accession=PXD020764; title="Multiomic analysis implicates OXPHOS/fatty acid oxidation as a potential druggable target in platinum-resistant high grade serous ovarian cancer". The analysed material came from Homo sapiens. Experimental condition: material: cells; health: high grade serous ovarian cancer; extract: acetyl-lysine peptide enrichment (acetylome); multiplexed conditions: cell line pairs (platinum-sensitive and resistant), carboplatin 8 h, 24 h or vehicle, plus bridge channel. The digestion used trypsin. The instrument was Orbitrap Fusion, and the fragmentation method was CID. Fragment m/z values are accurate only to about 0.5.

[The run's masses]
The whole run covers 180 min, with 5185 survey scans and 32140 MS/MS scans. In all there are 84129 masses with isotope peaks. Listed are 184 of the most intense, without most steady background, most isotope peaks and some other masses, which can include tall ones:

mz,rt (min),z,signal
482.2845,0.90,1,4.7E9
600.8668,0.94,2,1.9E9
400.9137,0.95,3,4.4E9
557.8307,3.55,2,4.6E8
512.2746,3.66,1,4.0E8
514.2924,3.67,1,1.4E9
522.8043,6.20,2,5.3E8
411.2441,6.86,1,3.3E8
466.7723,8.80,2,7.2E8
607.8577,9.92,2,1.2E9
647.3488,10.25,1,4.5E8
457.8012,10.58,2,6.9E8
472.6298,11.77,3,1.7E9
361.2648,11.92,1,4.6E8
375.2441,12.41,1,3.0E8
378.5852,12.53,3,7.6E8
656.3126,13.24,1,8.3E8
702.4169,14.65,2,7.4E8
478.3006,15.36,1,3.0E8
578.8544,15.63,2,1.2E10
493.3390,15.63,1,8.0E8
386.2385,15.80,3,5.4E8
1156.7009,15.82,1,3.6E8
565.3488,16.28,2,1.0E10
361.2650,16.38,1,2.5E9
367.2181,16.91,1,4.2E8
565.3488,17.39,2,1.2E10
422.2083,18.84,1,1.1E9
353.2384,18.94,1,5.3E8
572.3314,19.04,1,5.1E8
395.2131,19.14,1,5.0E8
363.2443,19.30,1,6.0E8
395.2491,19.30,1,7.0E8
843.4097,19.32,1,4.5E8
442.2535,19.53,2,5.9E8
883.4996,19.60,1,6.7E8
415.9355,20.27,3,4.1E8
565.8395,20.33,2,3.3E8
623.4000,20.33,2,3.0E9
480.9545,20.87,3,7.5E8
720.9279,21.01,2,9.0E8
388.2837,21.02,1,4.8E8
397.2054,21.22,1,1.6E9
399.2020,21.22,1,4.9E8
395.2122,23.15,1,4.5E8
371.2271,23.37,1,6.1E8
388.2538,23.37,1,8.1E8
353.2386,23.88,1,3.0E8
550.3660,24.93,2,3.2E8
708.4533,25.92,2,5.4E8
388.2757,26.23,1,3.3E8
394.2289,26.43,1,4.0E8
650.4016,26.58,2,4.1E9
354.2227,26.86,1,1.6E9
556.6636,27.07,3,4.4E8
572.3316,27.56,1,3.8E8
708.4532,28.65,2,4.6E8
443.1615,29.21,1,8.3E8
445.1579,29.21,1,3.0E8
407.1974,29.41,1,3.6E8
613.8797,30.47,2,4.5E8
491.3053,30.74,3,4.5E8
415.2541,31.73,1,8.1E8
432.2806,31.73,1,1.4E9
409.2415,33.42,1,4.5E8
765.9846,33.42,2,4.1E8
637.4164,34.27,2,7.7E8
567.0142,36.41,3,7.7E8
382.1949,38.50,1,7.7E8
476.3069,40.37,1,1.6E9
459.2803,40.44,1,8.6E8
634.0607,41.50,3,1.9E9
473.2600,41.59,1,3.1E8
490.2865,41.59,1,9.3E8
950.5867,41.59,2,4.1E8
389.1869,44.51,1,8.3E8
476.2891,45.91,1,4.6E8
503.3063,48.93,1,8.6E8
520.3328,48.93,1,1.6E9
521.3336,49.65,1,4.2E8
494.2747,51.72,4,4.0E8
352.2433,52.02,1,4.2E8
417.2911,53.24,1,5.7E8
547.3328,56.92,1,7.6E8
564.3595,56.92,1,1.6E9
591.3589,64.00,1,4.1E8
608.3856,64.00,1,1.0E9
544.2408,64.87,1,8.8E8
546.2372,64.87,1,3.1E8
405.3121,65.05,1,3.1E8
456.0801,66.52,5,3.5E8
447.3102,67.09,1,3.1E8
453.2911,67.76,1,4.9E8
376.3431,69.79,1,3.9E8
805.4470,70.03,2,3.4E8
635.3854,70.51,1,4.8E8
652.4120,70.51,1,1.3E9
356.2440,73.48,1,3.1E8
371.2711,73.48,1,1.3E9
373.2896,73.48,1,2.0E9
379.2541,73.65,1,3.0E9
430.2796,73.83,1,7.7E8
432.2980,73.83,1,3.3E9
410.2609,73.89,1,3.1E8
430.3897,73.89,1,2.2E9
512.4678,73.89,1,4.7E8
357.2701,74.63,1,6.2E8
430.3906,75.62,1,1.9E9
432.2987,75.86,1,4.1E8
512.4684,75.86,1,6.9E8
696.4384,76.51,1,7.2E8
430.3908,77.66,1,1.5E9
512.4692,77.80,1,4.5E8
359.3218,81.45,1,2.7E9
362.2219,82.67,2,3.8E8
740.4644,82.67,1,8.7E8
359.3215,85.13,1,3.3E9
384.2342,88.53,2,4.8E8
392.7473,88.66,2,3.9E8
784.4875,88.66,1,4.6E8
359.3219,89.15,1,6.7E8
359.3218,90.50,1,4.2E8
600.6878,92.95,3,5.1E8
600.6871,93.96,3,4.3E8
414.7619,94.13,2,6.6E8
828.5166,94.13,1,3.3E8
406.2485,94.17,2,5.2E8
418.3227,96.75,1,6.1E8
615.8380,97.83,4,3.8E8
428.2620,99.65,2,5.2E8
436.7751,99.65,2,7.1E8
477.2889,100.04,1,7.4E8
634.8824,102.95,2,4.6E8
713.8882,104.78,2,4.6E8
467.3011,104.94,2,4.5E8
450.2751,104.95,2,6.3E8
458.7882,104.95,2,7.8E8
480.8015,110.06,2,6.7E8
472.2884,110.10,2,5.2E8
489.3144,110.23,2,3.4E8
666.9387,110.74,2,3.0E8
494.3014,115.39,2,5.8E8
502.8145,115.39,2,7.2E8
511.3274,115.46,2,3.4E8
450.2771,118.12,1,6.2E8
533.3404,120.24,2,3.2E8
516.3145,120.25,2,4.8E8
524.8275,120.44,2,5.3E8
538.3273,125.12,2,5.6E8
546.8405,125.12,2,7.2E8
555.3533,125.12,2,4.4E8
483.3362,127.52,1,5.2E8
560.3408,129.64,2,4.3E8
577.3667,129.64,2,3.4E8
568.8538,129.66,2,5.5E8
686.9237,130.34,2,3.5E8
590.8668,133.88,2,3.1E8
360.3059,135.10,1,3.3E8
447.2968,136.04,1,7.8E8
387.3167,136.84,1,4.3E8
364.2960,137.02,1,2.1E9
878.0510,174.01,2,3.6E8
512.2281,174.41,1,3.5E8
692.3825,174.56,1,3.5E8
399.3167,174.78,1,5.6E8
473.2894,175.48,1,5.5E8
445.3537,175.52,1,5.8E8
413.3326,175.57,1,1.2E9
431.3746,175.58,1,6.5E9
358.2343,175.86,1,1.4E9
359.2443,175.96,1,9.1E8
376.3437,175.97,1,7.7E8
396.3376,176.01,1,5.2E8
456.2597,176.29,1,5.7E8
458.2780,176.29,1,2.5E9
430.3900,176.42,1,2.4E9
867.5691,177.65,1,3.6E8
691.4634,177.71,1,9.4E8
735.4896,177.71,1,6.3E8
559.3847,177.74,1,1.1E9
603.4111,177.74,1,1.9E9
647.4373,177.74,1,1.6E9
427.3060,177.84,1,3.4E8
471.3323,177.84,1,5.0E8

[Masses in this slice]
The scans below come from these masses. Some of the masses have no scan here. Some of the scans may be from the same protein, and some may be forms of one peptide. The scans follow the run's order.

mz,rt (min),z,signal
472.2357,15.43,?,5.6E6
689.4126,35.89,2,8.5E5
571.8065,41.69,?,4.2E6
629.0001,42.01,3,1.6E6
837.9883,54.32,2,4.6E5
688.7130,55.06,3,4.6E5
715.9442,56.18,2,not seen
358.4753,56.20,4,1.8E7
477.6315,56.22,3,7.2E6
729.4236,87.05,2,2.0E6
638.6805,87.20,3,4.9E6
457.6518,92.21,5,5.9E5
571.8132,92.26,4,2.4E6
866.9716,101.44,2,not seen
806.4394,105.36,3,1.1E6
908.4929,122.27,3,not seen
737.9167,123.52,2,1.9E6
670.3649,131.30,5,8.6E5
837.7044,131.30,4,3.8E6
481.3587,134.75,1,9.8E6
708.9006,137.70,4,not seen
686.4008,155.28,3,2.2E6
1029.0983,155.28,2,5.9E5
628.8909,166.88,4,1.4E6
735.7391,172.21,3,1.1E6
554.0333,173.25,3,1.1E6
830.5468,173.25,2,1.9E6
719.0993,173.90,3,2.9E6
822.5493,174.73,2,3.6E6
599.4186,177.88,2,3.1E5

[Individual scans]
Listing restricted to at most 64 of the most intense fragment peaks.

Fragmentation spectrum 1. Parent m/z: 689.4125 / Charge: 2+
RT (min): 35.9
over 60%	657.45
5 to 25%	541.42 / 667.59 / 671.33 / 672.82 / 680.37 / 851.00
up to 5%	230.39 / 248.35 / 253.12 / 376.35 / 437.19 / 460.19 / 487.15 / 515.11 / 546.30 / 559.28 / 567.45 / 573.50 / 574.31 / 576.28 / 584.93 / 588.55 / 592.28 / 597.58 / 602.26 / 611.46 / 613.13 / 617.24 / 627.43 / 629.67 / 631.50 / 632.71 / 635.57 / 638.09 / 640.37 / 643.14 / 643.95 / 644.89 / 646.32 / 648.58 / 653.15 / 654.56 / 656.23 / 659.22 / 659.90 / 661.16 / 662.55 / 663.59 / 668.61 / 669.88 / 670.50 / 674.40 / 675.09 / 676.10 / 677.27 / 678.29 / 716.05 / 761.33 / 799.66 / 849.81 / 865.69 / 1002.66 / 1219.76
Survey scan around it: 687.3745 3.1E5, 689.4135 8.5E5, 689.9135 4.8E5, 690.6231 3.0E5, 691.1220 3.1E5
Fragment assignments:
  376.35 y1 +K(+229.16)
  662.55 b4
  680.37 precursor-H2O²⁺
Match: (+229.16)-EGVM(+15.99)VAK(+42.01)K(+229.16) (90%)
From: Plectin (PLEC, Q15149) (or a close relative)

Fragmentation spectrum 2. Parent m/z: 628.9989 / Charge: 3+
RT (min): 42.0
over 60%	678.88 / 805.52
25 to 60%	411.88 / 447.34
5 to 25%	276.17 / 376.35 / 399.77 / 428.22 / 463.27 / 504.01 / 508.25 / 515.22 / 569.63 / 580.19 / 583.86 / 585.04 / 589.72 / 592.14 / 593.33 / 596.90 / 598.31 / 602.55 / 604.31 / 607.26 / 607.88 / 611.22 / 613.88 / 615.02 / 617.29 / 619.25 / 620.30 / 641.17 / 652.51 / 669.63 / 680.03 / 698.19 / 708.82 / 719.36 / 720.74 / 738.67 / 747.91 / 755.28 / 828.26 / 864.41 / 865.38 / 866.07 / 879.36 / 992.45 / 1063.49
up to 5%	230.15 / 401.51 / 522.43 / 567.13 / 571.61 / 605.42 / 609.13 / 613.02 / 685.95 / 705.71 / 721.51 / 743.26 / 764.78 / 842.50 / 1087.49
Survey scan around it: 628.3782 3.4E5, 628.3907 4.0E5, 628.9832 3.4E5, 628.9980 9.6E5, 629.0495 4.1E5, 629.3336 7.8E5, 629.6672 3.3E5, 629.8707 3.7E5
Fragment assignments:
  276.17 y2 +TR
  604.31 y5 +NVD
  719.36 y6 +D
  879.36 y7 +C(+57.02)
  992.45 y8 +L
  1063.49 y9 +A
  617.29 y10²⁺ +K(+42.01)
  685.95 y11²⁺ +H
  515.22 b3 +(+229.16)-TAI
  652.51 b4 +H
  447.34 b6²⁺ +K(+42.01)A
  504.01 b7²⁺ +L
  583.86 b8²⁺ +C(+57.02)
  428.22 b9³⁺ +D
  747.91 b11²⁺ +NV
  805.52 b12²⁺ +D
  411.88 b5²⁺ or y10³⁺
  605.42 y5 iso1
Match: (+229.16)-TAIHK(+42.01)ALC(+57.02)DNVDTR (99%)
From: Cysteine--tRNA ligase, cytoplasmic (CARS1, P49589)

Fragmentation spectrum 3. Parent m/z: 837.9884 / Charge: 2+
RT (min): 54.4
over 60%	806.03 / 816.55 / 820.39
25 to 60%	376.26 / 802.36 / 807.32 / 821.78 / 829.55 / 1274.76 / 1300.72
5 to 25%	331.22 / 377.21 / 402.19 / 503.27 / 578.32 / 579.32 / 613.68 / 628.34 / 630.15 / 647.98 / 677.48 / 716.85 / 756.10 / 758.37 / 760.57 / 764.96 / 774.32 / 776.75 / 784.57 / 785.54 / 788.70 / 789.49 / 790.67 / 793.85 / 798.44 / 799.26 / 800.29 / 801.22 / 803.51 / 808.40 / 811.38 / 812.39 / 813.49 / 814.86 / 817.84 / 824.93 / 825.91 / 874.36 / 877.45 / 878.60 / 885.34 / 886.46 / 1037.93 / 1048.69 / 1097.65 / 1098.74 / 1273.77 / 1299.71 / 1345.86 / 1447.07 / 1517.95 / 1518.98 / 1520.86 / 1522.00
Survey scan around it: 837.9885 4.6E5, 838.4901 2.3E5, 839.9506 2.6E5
Fragment assignments:
  376.26 y1 +K(+229.16)
  578.32 y3 +SD
  677.48 y4 +V
  877.45 y6 +SL
  1273.77 y9 +PEK(+42.01)
  331.22 b1 +(+229.16)-T
  402.19 b2 +A
  628.34 b4 +PE
  798.44 b5 +K(+42.01)
  885.34 b6 +S
  1097.65 b8 +LV
  1299.71 b10 +SD
  377.21 y1 iso1
Match: (+229.16)-TAPEK(+42.01)SLVSDK(+229.16) (99%)
From: Ladinin-1 (LAD1, O00515)

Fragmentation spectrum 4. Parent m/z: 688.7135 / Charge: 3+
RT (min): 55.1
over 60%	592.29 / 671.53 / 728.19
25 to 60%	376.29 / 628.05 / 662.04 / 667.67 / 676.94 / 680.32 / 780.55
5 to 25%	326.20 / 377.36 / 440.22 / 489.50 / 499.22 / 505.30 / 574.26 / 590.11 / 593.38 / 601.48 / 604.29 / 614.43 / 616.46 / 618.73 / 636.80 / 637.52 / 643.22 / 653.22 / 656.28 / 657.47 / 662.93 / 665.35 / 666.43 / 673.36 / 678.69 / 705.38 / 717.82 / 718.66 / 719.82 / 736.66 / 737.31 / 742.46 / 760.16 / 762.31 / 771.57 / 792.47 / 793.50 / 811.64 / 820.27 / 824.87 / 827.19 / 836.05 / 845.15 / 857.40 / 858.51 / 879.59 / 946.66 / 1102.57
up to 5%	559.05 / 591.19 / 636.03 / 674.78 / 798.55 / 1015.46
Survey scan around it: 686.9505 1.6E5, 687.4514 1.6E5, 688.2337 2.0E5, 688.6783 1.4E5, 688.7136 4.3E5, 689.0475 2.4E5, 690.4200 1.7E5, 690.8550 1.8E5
Fragment assignments:
  376.29 y1 +K(+229.16)
  505.30 y2 +E
  592.29 y3 +S
  705.38 y4 +I
  792.47 y5 +S
  604.29 y9²⁺
  662.04 y10²⁺ +D
  614.43 b4
  742.46 b6 +GA
  857.40 b7 +D
  1015.46 b9 +TG
  1102.57 b10 +S
  636.80 b11²⁺ +K(+42.01)
  680.32 b12²⁺ +S
  737.31 b13²⁺ +I
  780.55 b14²⁺ +S
  845.15 b15²⁺ +E
  574.26 y3-H2O
  499.22 b9-H2O²⁺
  628.05 b11-H2O²⁺
  771.57 b14-H2O²⁺
  836.05 b15-H2O²⁺
  671.53 b5 or b12-H2O²⁺
  377.36 y1 iso1
  593.38 y3 iso1
  793.50 y5 iso1
Match: (+229.16)-GVEVGADTGSK(+42.01)SISEK(+229.16) (99%)
From: Chromodomain-helicase-DNA-binding protein 7 (CHD7, Q9P2D1)

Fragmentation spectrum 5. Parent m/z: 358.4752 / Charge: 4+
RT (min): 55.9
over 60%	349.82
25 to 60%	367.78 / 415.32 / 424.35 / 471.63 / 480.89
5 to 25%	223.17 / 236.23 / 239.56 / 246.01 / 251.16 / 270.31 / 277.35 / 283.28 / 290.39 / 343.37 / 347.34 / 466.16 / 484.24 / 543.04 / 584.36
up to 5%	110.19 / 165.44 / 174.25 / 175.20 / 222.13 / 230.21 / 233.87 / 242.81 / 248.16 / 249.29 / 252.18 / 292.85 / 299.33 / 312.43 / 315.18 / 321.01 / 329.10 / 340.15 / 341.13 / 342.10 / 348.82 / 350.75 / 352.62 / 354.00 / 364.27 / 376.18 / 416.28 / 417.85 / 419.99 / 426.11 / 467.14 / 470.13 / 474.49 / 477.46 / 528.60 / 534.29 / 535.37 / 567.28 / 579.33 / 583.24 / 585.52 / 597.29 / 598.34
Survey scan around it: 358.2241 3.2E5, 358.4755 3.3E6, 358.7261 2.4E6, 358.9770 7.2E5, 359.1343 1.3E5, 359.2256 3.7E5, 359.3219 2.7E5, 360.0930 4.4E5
Fragment assignments:
  347.34 y3 +TAR
  484.24 y4 +H
  597.29 y5 +I
  299.33 y5²⁺
  367.78 y6²⁺ +H
  424.35 y7²⁺ +L
  480.89 y8²⁺ +I
  343.37 b1 +(+229.16)-L
  584.36 b3 +QI
  417.85 b5²⁺ +LH
  474.49 b6²⁺ +I
  543.04 b7²⁺ +H
  415.32 y7-H2O²⁺
  466.16 y4-H2O or b6-NH3²⁺
  471.63 b2 or y8-H2O²⁺
  585.52 b3 iso1
  598.34 y5 iso1
Match: (+229.16)-LQILHIHTAR (99%)
From: Vesicle-fusing ATPase (NSF, P46459)

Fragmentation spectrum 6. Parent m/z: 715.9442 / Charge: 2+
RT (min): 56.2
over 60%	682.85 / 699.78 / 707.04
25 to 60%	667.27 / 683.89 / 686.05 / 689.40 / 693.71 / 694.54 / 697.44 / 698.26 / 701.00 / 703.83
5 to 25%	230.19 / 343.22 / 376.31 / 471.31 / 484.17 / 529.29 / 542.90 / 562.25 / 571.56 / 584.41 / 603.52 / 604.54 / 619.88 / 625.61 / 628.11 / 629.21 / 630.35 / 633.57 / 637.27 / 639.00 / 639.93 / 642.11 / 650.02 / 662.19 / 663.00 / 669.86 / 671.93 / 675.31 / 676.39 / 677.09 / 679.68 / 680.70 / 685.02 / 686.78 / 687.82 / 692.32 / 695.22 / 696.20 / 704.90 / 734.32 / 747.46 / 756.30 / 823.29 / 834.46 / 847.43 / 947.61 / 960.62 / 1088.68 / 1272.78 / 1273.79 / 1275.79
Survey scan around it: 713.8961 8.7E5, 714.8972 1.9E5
Same neutral mass as scan 5, at another charge and at about the same time. Recurring here: scan 5's b1, b3 and y4.
Fragment assignments:
  484.17 y4
  734.32 y6 +HI
  847.43 y7 +L
  960.62 y8 +I
  1088.68 y9 +Q
  343.22 b1 +(+229.16)-L
  471.31 b2 +Q
  584.41 b3 +I
  697.44 b4 +L
  834.46 b5 +H
  947.61 b6 +I
  707.04 precursor-H2O²⁺
Match: (+229.16)-LQILHIHTAR (99%)
From: Vesicle-fusing ATPase (NSF, P46459)

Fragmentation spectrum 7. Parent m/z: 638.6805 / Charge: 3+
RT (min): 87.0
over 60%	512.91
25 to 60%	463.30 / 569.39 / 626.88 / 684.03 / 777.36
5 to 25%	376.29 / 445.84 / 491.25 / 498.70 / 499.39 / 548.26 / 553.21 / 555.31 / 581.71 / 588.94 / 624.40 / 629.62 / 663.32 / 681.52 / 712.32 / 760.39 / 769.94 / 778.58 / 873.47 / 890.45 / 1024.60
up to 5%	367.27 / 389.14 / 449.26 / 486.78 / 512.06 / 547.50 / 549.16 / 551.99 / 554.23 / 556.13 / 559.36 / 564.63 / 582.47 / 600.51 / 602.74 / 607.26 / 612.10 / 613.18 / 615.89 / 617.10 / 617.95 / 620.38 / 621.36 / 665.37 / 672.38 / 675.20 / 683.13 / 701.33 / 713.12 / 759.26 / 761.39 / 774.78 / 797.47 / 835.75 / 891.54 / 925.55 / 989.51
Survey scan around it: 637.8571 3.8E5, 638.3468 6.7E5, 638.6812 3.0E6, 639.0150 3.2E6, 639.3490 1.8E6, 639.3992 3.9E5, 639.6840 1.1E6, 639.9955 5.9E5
Fragment assignments:
  376.29 y1 +K(+229.16)
  491.25 y2 +D
  548.26 y3 +G
  663.32 y4 +D
  777.36 y5 +N
  890.45 y6 +I
  445.84 y6²⁺
  989.51 y7 +V
  559.36 y8²⁺ +Q
  367.27 b1 +(+229.16)-H
  553.21 b2 +W
  797.47 b4 +PF
  925.55 b5 +Q
  463.30 b5²⁺
  1024.60 b6 +V
  512.91 b6²⁺
  569.39 b7²⁺ +I
  684.03 b9²⁺ +ND
  712.32 b10²⁺ +G
  769.94 b11²⁺ +D
  549.16 y3 iso1
  554.23 b2 iso1
  891.54 y6 iso1
Match: (+229.16)-HWPFQVINDGDK(+229.16) (90%)
From: Heat shock 70 kDa protein 1A (HSPA1A, P0DMV8)

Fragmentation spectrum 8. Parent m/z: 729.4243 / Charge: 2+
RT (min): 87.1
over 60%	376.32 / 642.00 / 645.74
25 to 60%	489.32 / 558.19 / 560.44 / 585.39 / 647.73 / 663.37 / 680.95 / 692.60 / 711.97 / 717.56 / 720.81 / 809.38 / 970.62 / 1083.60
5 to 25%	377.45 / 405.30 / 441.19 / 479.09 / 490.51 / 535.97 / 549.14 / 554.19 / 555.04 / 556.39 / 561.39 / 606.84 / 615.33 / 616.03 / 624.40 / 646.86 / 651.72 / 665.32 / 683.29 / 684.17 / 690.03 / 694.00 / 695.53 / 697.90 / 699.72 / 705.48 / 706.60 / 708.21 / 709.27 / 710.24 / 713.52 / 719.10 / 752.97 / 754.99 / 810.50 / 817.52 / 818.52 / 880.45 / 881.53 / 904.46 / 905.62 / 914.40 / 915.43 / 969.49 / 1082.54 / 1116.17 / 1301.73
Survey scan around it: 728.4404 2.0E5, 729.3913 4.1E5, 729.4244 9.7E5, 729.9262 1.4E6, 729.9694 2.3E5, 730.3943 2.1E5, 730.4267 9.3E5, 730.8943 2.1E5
Fragment assignments:
  376.32 y1 +K(+229.16)
  489.32 y2 +L
  560.44 y3 +A
  817.52 y5 +SK(+42.01)
  904.46 y6 +S
  558.19 y8²⁺ +PL
  615.33 y9²⁺ +D
  441.19 b4
  554.19 b5 +L
  969.49 b9
  1082.54 b10 +L
  713.52 y4-NH3
  880.45 b8-H2O
  881.53 b8-NH3
  720.81 precursor-H2O²⁺
  377.45 y1 iso1
  561.39 y3 iso1
Match: (+42.01)-SVDPLSSK(+42.01)ALK(+229.16) (99%)
From: Transcription factor MafF (MAFF, Q9ULX9)

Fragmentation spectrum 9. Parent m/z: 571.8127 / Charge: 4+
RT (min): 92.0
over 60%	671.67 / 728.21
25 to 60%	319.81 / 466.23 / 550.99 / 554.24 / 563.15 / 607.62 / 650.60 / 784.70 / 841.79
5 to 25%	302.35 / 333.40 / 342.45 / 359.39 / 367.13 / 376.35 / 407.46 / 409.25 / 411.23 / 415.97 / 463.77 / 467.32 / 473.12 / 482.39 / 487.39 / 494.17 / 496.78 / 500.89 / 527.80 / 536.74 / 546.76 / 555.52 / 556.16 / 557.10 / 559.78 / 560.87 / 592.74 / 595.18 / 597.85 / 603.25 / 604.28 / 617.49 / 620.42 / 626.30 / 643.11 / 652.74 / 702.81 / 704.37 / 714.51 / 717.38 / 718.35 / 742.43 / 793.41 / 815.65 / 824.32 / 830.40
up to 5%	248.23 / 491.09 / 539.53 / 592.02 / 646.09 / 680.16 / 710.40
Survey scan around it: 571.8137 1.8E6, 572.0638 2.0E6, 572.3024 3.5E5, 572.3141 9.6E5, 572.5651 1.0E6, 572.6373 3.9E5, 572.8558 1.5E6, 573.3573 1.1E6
Fragment assignments:
  409.25 y3 +YAR
  466.23 y4 +G
  603.25 y5 +H
  302.35 y5²⁺
  717.38 y6 +N
  830.40 y7 +I
  415.97 y7²⁺
  500.89 y9²⁺ +GI
  536.74 y10²⁺ +A
  742.43 y13²⁺ +WLL
  824.32 y14²⁺ +Y
  319.81 b3²⁺ +(+229.16)-RHD
  550.99 b6²⁺ +YWL
  607.62 b7²⁺ +L
  643.11 b8²⁺ +A
  671.67 b9²⁺ +G
  728.21 b10²⁺ +I
  784.70 b11²⁺ +I
  841.79 b12²⁺ +N
  626.30 b14³⁺ +HG
  704.37 b16³⁺ +YA
  467.32 y4 iso1
  604.28 y5 iso1
  718.35 y6 iso1
Match: (+229.16)-RHDYWLLAGIINHGYAR (99%)
From: Chromodomain-helicase-DNA-binding protein 4 (CHD4, Q14839)

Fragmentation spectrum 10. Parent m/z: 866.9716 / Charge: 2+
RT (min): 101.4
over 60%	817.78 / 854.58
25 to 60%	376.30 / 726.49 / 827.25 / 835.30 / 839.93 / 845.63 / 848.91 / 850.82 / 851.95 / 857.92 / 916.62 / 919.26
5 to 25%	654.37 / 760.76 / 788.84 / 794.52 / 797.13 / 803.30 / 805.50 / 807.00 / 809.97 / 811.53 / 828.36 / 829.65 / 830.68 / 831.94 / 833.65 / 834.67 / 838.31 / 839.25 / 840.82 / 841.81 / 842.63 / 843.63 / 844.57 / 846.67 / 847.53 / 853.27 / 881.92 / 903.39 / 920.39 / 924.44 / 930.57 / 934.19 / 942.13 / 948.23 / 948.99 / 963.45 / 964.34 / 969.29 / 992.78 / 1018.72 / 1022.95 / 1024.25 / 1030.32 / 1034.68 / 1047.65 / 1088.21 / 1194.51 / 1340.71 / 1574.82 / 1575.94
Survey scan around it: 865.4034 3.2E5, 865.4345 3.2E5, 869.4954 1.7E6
Fragment assignments:
  376.30 y1 +K(+229.16)
  803.30 y4 +YTY
  916.62 y5 +L
  654.37 b3 +(+229.16)-YFN
  930.57 b5 +YL
  1194.51 b7 +YT
  1340.71 y8 or b8-NH3
  857.92 precursor-H2O²⁺
Match: (+229.16)-YFNYLYTYK(+229.16) (90%)
From: Exostosin-2 (EXT2, Q93063)

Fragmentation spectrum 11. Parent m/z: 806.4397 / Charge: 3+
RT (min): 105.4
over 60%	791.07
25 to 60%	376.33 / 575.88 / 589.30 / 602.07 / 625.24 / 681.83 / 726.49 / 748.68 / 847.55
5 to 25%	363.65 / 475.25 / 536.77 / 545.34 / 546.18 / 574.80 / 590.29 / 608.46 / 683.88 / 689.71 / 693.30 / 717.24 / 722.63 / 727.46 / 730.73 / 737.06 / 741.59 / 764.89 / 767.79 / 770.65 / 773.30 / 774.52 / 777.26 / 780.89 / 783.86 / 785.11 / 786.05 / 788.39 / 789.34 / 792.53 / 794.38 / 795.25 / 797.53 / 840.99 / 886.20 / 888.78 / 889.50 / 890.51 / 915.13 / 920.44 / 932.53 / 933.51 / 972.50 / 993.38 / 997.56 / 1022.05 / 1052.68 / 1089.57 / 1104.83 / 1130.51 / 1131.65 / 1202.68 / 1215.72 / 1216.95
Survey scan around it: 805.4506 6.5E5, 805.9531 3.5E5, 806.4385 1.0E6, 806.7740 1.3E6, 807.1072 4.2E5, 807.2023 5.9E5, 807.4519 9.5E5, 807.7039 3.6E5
Fragment assignments:
  376.33 y1 +K(+229.16)
  475.25 y2 +V
  726.49 y4 +HN
  889.50 y5 +Y
  1052.68 y6 +Y
  1215.72 y7 +Y
  786.05 y10²⁺ +NQI
  847.55 b6
  1089.57 b8 +NQ
  545.34 b8²⁺
  1202.68 b9 +I
  602.07 b9²⁺
  764.89 b11²⁺ +YY
  915.13 b13²⁺ +YH
  727.46 y4 iso1
  890.51 y5 iso1
Match: (+229.16)-NGFSLVNQIYYYHNVK(+229.16) (99%)
From: E3 ubiquitin-protein ligase UBR2 (UBR2, Q8IWV8)

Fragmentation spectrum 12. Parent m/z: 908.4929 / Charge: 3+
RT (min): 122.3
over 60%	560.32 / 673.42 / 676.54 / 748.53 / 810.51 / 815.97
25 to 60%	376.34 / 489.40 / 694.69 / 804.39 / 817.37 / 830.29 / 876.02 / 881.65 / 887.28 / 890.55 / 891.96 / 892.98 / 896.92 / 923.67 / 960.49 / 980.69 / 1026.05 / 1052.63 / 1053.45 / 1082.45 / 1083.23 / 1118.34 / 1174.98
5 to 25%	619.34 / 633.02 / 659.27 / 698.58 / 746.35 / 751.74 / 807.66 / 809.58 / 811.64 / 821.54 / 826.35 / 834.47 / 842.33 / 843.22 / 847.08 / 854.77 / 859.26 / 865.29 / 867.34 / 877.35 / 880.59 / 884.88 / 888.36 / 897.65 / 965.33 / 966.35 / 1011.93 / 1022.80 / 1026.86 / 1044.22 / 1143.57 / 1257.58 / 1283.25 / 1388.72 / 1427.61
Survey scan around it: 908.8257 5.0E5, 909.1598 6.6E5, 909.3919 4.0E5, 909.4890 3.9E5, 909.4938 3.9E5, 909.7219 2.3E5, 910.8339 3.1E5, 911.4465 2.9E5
Fragment assignments:
  376.34 y1 +K(+229.16)
  489.40 y2 +L
  560.32 y3 +A
  673.42 y4 +L
  810.51 y5 +H
  923.67 y6 +I
  1022.80 y7 +V
  633.02 y10²⁺ +NGA
  746.35 b5
  817.37 b6 +A
  980.69 b7 +Y
  1143.57 b8 +Y
  1257.58 b9 +N
  1388.72 b10 +M
  694.69 b10²⁺
  815.97 b13²⁺ +ANG
  1026.05 b17²⁺
  1082.45 b18²⁺ +L
  1118.34 b19²⁺ +A
  1174.98 b20²⁺ +L
  891.96 b15-H2O²⁺
  811.64 y5 iso1
Match: (+229.16)-DSNSLAYYNMANGAVIHLALK(+229.16) (99%)
From: Splicing factor 3A subunit 1 (SF3A1, Q15459)

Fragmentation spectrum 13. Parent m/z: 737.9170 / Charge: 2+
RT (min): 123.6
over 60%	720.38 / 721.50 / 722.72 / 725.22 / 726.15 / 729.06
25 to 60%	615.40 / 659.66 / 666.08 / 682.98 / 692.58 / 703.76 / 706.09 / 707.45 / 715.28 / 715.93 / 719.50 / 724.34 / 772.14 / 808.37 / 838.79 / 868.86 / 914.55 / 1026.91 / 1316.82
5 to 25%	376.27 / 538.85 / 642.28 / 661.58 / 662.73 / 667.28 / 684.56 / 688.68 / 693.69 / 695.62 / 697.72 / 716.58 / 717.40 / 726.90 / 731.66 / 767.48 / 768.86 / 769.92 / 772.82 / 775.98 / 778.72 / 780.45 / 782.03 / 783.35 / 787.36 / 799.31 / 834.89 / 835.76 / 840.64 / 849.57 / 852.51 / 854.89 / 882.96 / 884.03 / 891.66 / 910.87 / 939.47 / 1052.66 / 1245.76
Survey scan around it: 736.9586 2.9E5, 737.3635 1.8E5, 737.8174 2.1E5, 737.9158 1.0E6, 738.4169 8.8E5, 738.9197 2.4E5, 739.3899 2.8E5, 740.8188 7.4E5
Fragment assignments:
  721.50 b4
  939.47 b6 +FA
  1052.66 b7 +I
  729.06 precursor-H2O²⁺
Match: (+229.16)-TYNIFAITFR (55%)
From: E3 ubiquitin-protein ligase UBR2 (UBR2, Q8IWV8), if the peptide is right

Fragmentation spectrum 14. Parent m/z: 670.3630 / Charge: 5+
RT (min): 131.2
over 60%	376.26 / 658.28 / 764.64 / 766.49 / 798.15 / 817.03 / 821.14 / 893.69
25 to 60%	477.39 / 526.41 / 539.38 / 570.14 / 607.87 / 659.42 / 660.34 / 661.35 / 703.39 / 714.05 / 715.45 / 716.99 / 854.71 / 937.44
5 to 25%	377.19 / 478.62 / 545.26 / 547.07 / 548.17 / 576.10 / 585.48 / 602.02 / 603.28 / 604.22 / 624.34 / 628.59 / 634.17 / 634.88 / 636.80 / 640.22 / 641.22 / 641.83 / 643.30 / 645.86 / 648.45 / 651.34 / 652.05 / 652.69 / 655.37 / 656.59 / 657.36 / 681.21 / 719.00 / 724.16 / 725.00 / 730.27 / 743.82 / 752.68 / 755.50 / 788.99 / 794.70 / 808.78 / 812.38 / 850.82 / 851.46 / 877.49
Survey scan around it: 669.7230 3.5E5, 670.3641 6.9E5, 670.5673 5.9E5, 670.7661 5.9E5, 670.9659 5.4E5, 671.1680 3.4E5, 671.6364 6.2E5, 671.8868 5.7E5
Fragment assignments:
  376.26 y1 +K(+229.16)
  539.38 y2 +Y
  821.14 y11²⁺
  877.49 y12²⁺ +L
  854.71 b11²⁺
  893.69 b19³⁺
  937.44 b20³⁺ +M
  755.50 a3
  798.15 b10²⁺ or y4
  377.19 y1 iso1
Match: (+229.16)-K(+229.16)PVEGYDISFLITNFHTEQMYK(+229.16) (95%)
From: Actin-related protein 2/3 complex subunit 4 (ARPC4, P59998)

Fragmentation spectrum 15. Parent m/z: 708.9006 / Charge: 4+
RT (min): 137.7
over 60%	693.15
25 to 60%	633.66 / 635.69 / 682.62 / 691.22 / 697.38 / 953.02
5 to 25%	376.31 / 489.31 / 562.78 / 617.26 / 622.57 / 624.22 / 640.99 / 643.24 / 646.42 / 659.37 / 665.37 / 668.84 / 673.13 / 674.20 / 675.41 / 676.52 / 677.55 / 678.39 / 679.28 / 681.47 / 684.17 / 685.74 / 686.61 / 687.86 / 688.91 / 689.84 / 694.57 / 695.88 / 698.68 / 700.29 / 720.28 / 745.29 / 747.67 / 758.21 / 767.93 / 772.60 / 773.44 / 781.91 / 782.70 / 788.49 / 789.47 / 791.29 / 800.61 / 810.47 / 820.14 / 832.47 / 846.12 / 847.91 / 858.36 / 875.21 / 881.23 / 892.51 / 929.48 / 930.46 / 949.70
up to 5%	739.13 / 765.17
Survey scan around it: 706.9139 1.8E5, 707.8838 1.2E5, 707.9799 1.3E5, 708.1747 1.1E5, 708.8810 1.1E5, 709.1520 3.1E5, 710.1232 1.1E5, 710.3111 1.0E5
Fragment assignments:
  376.31 y1 +K(+229.16)
  489.31 y2 +I
  675.41 y3 +W
  788.49 y4 +L
  847.91 y12²⁺
  953.02 y14²⁺ +PL
  635.69 y14³⁺
  659.37 y15³⁺ +A
  617.26 b3 +(+229.16)-EEE
  745.29 b5 +GA
  858.36 b6 +L
  929.48 b7 +A
  881.23 b15²⁺
  633.66 b16³⁺ +H
  682.62 b17³⁺ +F
  676.52 y3 iso1
  789.47 y4 iso1
  930.46 b7 iso1
Match: (+229.16)-EEEGALAPLLSHGQVHFLWIK(+229.16) (99%)
From: AP-1 complex subunit mu-2 (AP1M2, Q9Y6Q5)

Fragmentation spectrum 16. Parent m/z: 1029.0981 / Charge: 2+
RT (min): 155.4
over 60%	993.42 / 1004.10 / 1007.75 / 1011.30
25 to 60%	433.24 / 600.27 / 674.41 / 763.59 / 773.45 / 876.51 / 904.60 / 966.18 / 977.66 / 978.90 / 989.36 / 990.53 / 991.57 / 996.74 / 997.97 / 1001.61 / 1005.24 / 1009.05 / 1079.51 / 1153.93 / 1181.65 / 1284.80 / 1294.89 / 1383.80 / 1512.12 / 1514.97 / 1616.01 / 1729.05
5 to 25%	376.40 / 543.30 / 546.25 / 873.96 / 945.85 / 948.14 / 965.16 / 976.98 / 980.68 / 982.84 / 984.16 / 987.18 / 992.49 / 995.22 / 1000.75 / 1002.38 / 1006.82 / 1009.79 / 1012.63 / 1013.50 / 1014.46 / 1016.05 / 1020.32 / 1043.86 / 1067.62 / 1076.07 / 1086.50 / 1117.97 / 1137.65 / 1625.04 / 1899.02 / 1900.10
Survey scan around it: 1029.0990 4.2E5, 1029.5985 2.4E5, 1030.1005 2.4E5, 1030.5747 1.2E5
Fragment assignments:
  376.40 y1 +K(+229.16)
  433.24 y2 +G
  546.25 y3 +L
  674.41 y4 +Q
  773.45 y5 +V
  904.60 y6 +M
  1067.62 y7 +Y
  1181.65 y8 +N
  1294.89 y9 +L
  1514.97 y11 +GY
  1616.01 y12 +T
  1729.05 y13 +L
  543.30 b3 +(+229.16)-VLT
  600.27 b4 +G
  763.59 b5 +Y
  876.51 b6 +L
  990.53 b7 +N
  1153.93 b8 +Y
  1284.80 b9 +M
  1383.80 b10 +V
  1512.12 b11 +Q
  1625.04 b12 +L
  1020.32 precursor-H2O²⁺
  991.57 b7 iso1
Match: (+229.16)-VLTGYLNYMVQLGK(+229.16) (99%)
From: Endothelin-converting enzyme 1 (ECE1, P42892)

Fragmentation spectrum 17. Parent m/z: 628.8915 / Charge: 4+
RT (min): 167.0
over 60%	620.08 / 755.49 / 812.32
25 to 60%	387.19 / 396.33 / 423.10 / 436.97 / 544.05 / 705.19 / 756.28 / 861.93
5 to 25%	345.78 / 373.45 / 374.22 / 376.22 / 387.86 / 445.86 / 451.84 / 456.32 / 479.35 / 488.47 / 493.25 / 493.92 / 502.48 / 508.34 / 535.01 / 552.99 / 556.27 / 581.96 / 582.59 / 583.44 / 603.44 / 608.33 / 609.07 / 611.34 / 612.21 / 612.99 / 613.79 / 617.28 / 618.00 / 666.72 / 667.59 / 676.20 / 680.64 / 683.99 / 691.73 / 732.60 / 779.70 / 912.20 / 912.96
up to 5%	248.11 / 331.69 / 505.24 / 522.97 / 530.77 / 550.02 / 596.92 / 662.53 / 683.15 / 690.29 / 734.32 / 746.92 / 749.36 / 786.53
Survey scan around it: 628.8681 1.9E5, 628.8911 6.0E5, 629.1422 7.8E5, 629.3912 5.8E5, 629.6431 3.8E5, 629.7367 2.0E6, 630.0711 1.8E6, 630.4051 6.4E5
Fragment assignments:
  376.22 y1 +K(+229.16)
  508.34 y6²⁺
  581.96 y7²⁺ +F
  705.19 y9²⁺ +FV
  812.32 y11²⁺ +LT
  861.93 y12²⁺ +V
  912.20 y13²⁺ +T
  456.32 b2 +(+229.16)-LI
  690.29 b4 +PH
  345.78 b4²⁺
  396.33 b5²⁺ +T
  445.86 b6²⁺ +V
  502.48 b7²⁺ +L
  552.99 b8²⁺ +T
  676.20 b10²⁺ +FV
  544.05 b8-H2O²⁺
  387.19 y4²⁺ or b5-H2O²⁺
  755.49 y10²⁺ or y4-H2O
Match: (+229.16)-LIPHTVLTFVFLEQLRK(+229.16) (99%)
From: Mitochondrial dicarboxylate carrier (SLC25A10, Q9UBX3)

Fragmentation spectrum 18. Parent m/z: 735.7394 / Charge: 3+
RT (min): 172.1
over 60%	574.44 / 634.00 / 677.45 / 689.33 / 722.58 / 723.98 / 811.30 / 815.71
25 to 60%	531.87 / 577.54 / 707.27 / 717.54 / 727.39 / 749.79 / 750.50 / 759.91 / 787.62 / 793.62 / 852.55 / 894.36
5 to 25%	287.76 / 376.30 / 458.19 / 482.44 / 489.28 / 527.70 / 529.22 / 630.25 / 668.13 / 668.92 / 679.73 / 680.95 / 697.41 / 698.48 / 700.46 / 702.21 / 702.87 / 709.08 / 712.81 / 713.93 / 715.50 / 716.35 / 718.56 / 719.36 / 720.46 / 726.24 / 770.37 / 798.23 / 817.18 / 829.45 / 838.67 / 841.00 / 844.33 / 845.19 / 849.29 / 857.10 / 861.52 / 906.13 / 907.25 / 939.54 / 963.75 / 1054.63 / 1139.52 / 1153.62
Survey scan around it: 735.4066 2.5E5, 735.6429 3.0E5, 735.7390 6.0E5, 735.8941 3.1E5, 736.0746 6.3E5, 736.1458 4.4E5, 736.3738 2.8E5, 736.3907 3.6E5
Fragment assignments:
  376.30 y1 +K(+229.16)
  574.44 y3 +PT
  287.76 y3²⁺
  689.33 y4 +D
  852.55 y5 +Y
  939.54 y6 +S
  712.81 y10²⁺
  894.36 b5
  1054.63 b6 +C(+57.02)
  1153.62 b7 +V
  577.54 b7²⁺
  634.00 b8²⁺ +L
  677.45 b9²⁺ +S
  749.79 b10-H2O²⁺
Match: (+229.16)-FQYLLC(+57.02)VLSYDPTK(+229.16) (99%)
From: Thiopurine S-methyltransferase (TPMT, P51580)

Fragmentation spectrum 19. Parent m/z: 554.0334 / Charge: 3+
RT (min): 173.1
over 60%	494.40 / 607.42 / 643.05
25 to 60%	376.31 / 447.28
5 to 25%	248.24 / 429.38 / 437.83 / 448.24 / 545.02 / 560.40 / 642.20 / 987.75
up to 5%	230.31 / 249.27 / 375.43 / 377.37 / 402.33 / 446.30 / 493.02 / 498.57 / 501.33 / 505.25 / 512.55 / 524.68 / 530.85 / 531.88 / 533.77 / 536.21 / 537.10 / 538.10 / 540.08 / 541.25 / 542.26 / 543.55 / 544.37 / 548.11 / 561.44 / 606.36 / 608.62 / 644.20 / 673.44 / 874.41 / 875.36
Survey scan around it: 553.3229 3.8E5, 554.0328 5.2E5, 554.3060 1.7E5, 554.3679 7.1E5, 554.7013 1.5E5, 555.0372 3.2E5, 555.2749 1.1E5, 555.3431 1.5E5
Fragment assignments:
  376.31 y1 +K(+229.16)
  447.28 y2 +A
  560.40 y3 +L
  673.44 y4 +L
  874.41 b6
  437.83 b6²⁺
  987.75 b7 +L
  494.40 b7²⁺
  607.42 b9²⁺ +LL
  643.05 b10²⁺ +A
  377.37 y1 iso1
  448.24 y2 iso1
  561.44 y3 iso1
  875.36 b6 iso1
Match: (+229.16)-TM(+15.99)LVLALLLAK(+229.16) (99%)
From: BH3-interacting domain death agonist (BID, P55957)

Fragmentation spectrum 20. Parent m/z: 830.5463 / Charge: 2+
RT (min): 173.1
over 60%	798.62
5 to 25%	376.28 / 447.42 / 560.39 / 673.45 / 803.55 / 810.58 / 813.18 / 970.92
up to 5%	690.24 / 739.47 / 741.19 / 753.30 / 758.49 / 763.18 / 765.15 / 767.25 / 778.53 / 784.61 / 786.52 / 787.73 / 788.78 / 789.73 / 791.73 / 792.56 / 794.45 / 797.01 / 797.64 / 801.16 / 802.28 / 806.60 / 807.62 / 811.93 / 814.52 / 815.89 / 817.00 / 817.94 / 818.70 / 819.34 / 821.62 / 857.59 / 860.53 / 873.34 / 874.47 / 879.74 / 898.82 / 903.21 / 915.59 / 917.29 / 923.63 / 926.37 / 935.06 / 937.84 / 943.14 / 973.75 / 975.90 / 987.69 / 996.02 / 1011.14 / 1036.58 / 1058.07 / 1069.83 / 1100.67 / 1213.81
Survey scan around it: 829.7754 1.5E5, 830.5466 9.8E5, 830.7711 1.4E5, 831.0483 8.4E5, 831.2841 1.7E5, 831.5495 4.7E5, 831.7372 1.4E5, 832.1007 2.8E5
The same neutral mass as scan 19, in a different charge state and at about the same time. Recurring here: scan 19's b6, b7, y1, y2, y3 and y4.
Fragment assignments:
  376.28 y1 +K(+229.16)
  447.42 y2 +A
  560.39 y3 +L
  673.45 y4 +L
  786.52 y5 +L
  857.59 y6 +A
  803.55 b5
  874.47 b6 +A
  987.69 b7 +L
  1100.67 b8 +L
  1213.81 b9 +L
  821.62 precursor-H2O²⁺
Match: (+229.16)-TM(+15.99)LVLALLLAK(+229.16) (99%)
From: BH3-interacting domain death agonist (BID, P55957)

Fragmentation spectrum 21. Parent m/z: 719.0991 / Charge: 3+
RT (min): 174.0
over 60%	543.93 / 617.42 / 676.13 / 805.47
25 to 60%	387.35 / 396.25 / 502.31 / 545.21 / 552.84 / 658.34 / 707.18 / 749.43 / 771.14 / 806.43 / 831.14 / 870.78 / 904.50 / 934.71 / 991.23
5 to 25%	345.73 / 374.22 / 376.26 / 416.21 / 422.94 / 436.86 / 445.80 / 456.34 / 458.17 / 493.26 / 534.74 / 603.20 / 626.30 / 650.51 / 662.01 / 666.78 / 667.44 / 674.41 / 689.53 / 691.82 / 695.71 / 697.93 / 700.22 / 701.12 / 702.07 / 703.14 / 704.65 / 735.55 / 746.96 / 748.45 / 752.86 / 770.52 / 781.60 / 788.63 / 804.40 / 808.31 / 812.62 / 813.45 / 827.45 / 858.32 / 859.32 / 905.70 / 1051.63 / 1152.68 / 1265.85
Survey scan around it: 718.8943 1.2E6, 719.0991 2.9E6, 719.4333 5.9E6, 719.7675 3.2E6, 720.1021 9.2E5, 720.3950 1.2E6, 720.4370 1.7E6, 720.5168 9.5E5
Against scan 17, this peptide measures about 357.26 Da lighter. Recurring here: that scan's b2, b4²⁺, b5²⁺, b6²⁺, b7²⁺, b8²⁺ and b10²⁺.
Fragment assignments:
  416.21 y3 +QLR
  545.21 y4 +E
  658.34 y5 +L
  805.47 y6 +F
  904.50 y7 +V
  1051.63 y8 +F
  1152.68 y9 +T
  1265.85 y10 +L
  456.34 b2 +(+229.16)-LI
  345.73 b4²⁺ +PH
  396.25 b5²⁺ +T
  445.80 b6²⁺ +V
  502.31 b7²⁺ +L
  552.84 b8²⁺ +T
  626.30 b9²⁺ +F
  676.13 b10²⁺ +V
  749.43 b11²⁺ +F
  870.78 b13²⁺ +LE
  934.71 b14²⁺ +Q
  991.23 b15²⁺ +L
  543.93 b8-H2O²⁺
  617.42 b9-H2O²⁺
  806.43 y6 iso1
Match: (+229.16)-LIPHTVLTFVFLEQLR (99%)
From: Mitochondrial dicarboxylate carrier (SLC25A10, Q9UBX3)

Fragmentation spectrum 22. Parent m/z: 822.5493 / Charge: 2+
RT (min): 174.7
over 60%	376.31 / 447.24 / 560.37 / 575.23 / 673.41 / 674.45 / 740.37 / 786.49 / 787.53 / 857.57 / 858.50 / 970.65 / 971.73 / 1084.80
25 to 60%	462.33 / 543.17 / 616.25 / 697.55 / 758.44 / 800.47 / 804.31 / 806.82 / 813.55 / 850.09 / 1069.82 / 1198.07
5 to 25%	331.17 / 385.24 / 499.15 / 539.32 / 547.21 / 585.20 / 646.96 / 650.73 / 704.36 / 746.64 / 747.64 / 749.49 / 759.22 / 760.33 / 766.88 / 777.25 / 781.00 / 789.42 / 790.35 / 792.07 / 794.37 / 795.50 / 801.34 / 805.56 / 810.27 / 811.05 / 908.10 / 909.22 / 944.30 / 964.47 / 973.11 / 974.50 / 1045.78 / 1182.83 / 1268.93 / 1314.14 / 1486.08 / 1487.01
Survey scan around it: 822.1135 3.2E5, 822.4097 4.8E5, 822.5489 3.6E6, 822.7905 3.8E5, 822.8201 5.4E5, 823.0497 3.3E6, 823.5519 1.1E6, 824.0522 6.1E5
Against scan 20, this peptide measures about 15.99 Da lighter. Shared peaks include scan 20's y1, y2, y3, y4, y5 and y6. Moved by the same mass: scan 20's b5 to 787.53, b6 to 858.50, b7 to 971.73, b8 to 1084.80.
Fragment assignments:
  376.31 y1 +K(+229.16)
  447.24 y2 +A
  560.37 y3 +L
  673.41 y4 +L
  786.49 y5 +L
  857.57 y6 +A
  970.65 y7 +L
  1069.82 y8 +V
  1182.83 y9 +L
  331.17 b1 +(+229.16)-T
  462.33 b2 +M
  575.23 b3 +L
  674.45 b4 +V
  787.53 b5 +L
  858.50 b6 +A
  971.73 b7 +L
  1084.80 b8 +L
  1268.93 b10 +LA
  547.21 a3
  813.55 precursor-H2O²⁺
Match: (+229.16)-TMLVLALLLAK(+229.16) (99%)
From: BH3-interacting domain death agonist (BID, P55957)

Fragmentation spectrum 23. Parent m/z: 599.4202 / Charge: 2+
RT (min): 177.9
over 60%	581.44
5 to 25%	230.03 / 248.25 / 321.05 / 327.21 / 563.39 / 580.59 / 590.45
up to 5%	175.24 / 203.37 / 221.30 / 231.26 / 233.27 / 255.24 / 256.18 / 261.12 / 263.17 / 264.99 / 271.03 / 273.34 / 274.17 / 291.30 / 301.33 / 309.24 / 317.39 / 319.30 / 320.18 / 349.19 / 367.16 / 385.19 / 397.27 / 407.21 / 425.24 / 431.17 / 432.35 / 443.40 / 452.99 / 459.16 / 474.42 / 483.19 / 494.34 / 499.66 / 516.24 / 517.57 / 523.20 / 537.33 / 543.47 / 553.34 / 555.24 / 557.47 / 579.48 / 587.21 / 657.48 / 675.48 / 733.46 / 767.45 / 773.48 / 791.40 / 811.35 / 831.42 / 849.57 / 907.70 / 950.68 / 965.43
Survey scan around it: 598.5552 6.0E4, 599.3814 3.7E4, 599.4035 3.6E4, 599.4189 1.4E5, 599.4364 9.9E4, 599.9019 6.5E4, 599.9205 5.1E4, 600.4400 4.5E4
Fragment assignments: nothing assigned
Match: none found

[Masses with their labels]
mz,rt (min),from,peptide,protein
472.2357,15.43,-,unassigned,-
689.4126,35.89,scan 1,(+229.16)-EGVM(+15.99)VAK(+42.01)K(+229.16),PLEC (or a close relative)
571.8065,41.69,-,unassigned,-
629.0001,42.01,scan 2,(+229.16)-TAIHK(+42.01)ALC(+57.02)DNVDTR,CARS1
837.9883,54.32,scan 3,(+229.16)-TAPEK(+42.01)SLVSDK(+229.16),LAD1
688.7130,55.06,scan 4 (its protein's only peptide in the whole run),(+229.16)-GVEVGADTGSK(+42.01)SISEK(+229.16),CHD7 (rests on one peptide)
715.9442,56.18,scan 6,(+229.16)-LQILHIHTAR,NSF
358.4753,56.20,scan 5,(+229.16)-LQILHIHTAR,NSF
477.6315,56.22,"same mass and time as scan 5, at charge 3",(+229.16)-LQILHIHTAR,NSF
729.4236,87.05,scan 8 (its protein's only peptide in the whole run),(+42.01)-SVDPLSSK(+42.01)ALK(+229.16),MAFF (rests on one peptide)
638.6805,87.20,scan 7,(+229.16)-HWPFQVINDGDK(+229.16),HSPA1A
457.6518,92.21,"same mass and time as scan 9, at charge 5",(+229.16)-RHDYWLLAGIINHGYAR,CHD4
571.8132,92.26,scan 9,(+229.16)-RHDYWLLAGIINHGYAR,CHD4
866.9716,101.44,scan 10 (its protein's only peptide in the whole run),(+229.16)-YFNYLYTYK(+229.16),EXT2 (rests on one peptide)
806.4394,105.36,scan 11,(+229.16)-NGFSLVNQIYYYHNVK(+229.16),UBR2
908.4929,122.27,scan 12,(+229.16)-DSNSLAYYNMANGAVIHLALK(+229.16),SF3A1
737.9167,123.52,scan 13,(+229.16)-TYNIFAITFR (uncertain),"UBR2, if the peptide is right"
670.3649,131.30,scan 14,(+229.16)-K(+229.16)PVEGYDISFLITNFHTEQMYK(+229.16),ARPC4
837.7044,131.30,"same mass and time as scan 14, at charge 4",(+229.16)-K(+229.16)PVEGYDISFLITNFHTEQMYK(+229.16),ARPC4
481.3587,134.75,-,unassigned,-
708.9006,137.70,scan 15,(+229.16)-EEEGALAPLLSHGQVHFLWIK(+229.16),AP1M2
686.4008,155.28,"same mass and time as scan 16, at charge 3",(+229.16)-VLTGYLNYMVQLGK(+229.16),ECE1
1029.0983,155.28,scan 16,(+229.16)-VLTGYLNYMVQLGK(+229.16),ECE1
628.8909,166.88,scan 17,(+229.16)-LIPHTVLTFVFLEQLRK(+229.16),SLC25A10
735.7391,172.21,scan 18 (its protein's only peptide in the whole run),(+229.16)-FQYLLC(+57.02)VLSYDPTK(+229.16),TPMT (rests on one peptide)
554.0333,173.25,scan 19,(+229.16)-TM(+15.99)LVLALLLAK(+229.16),BID
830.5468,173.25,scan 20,(+229.16)-TM(+15.99)LVLALLLAK(+229.16),BID
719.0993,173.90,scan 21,(+229.16)-LIPHTVLTFVFLEQLR,SLC25A10
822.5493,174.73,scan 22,(+229.16)-TMLVLALLLAK(+229.16),BID
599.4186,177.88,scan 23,unassigned,-

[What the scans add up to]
- Scans 17 and 21: 2 peptides of Mitochondrial dicarboxylate carrier (SLC25A10, Q9UBX3). These scans cover residues 263-279 of its 287 residues.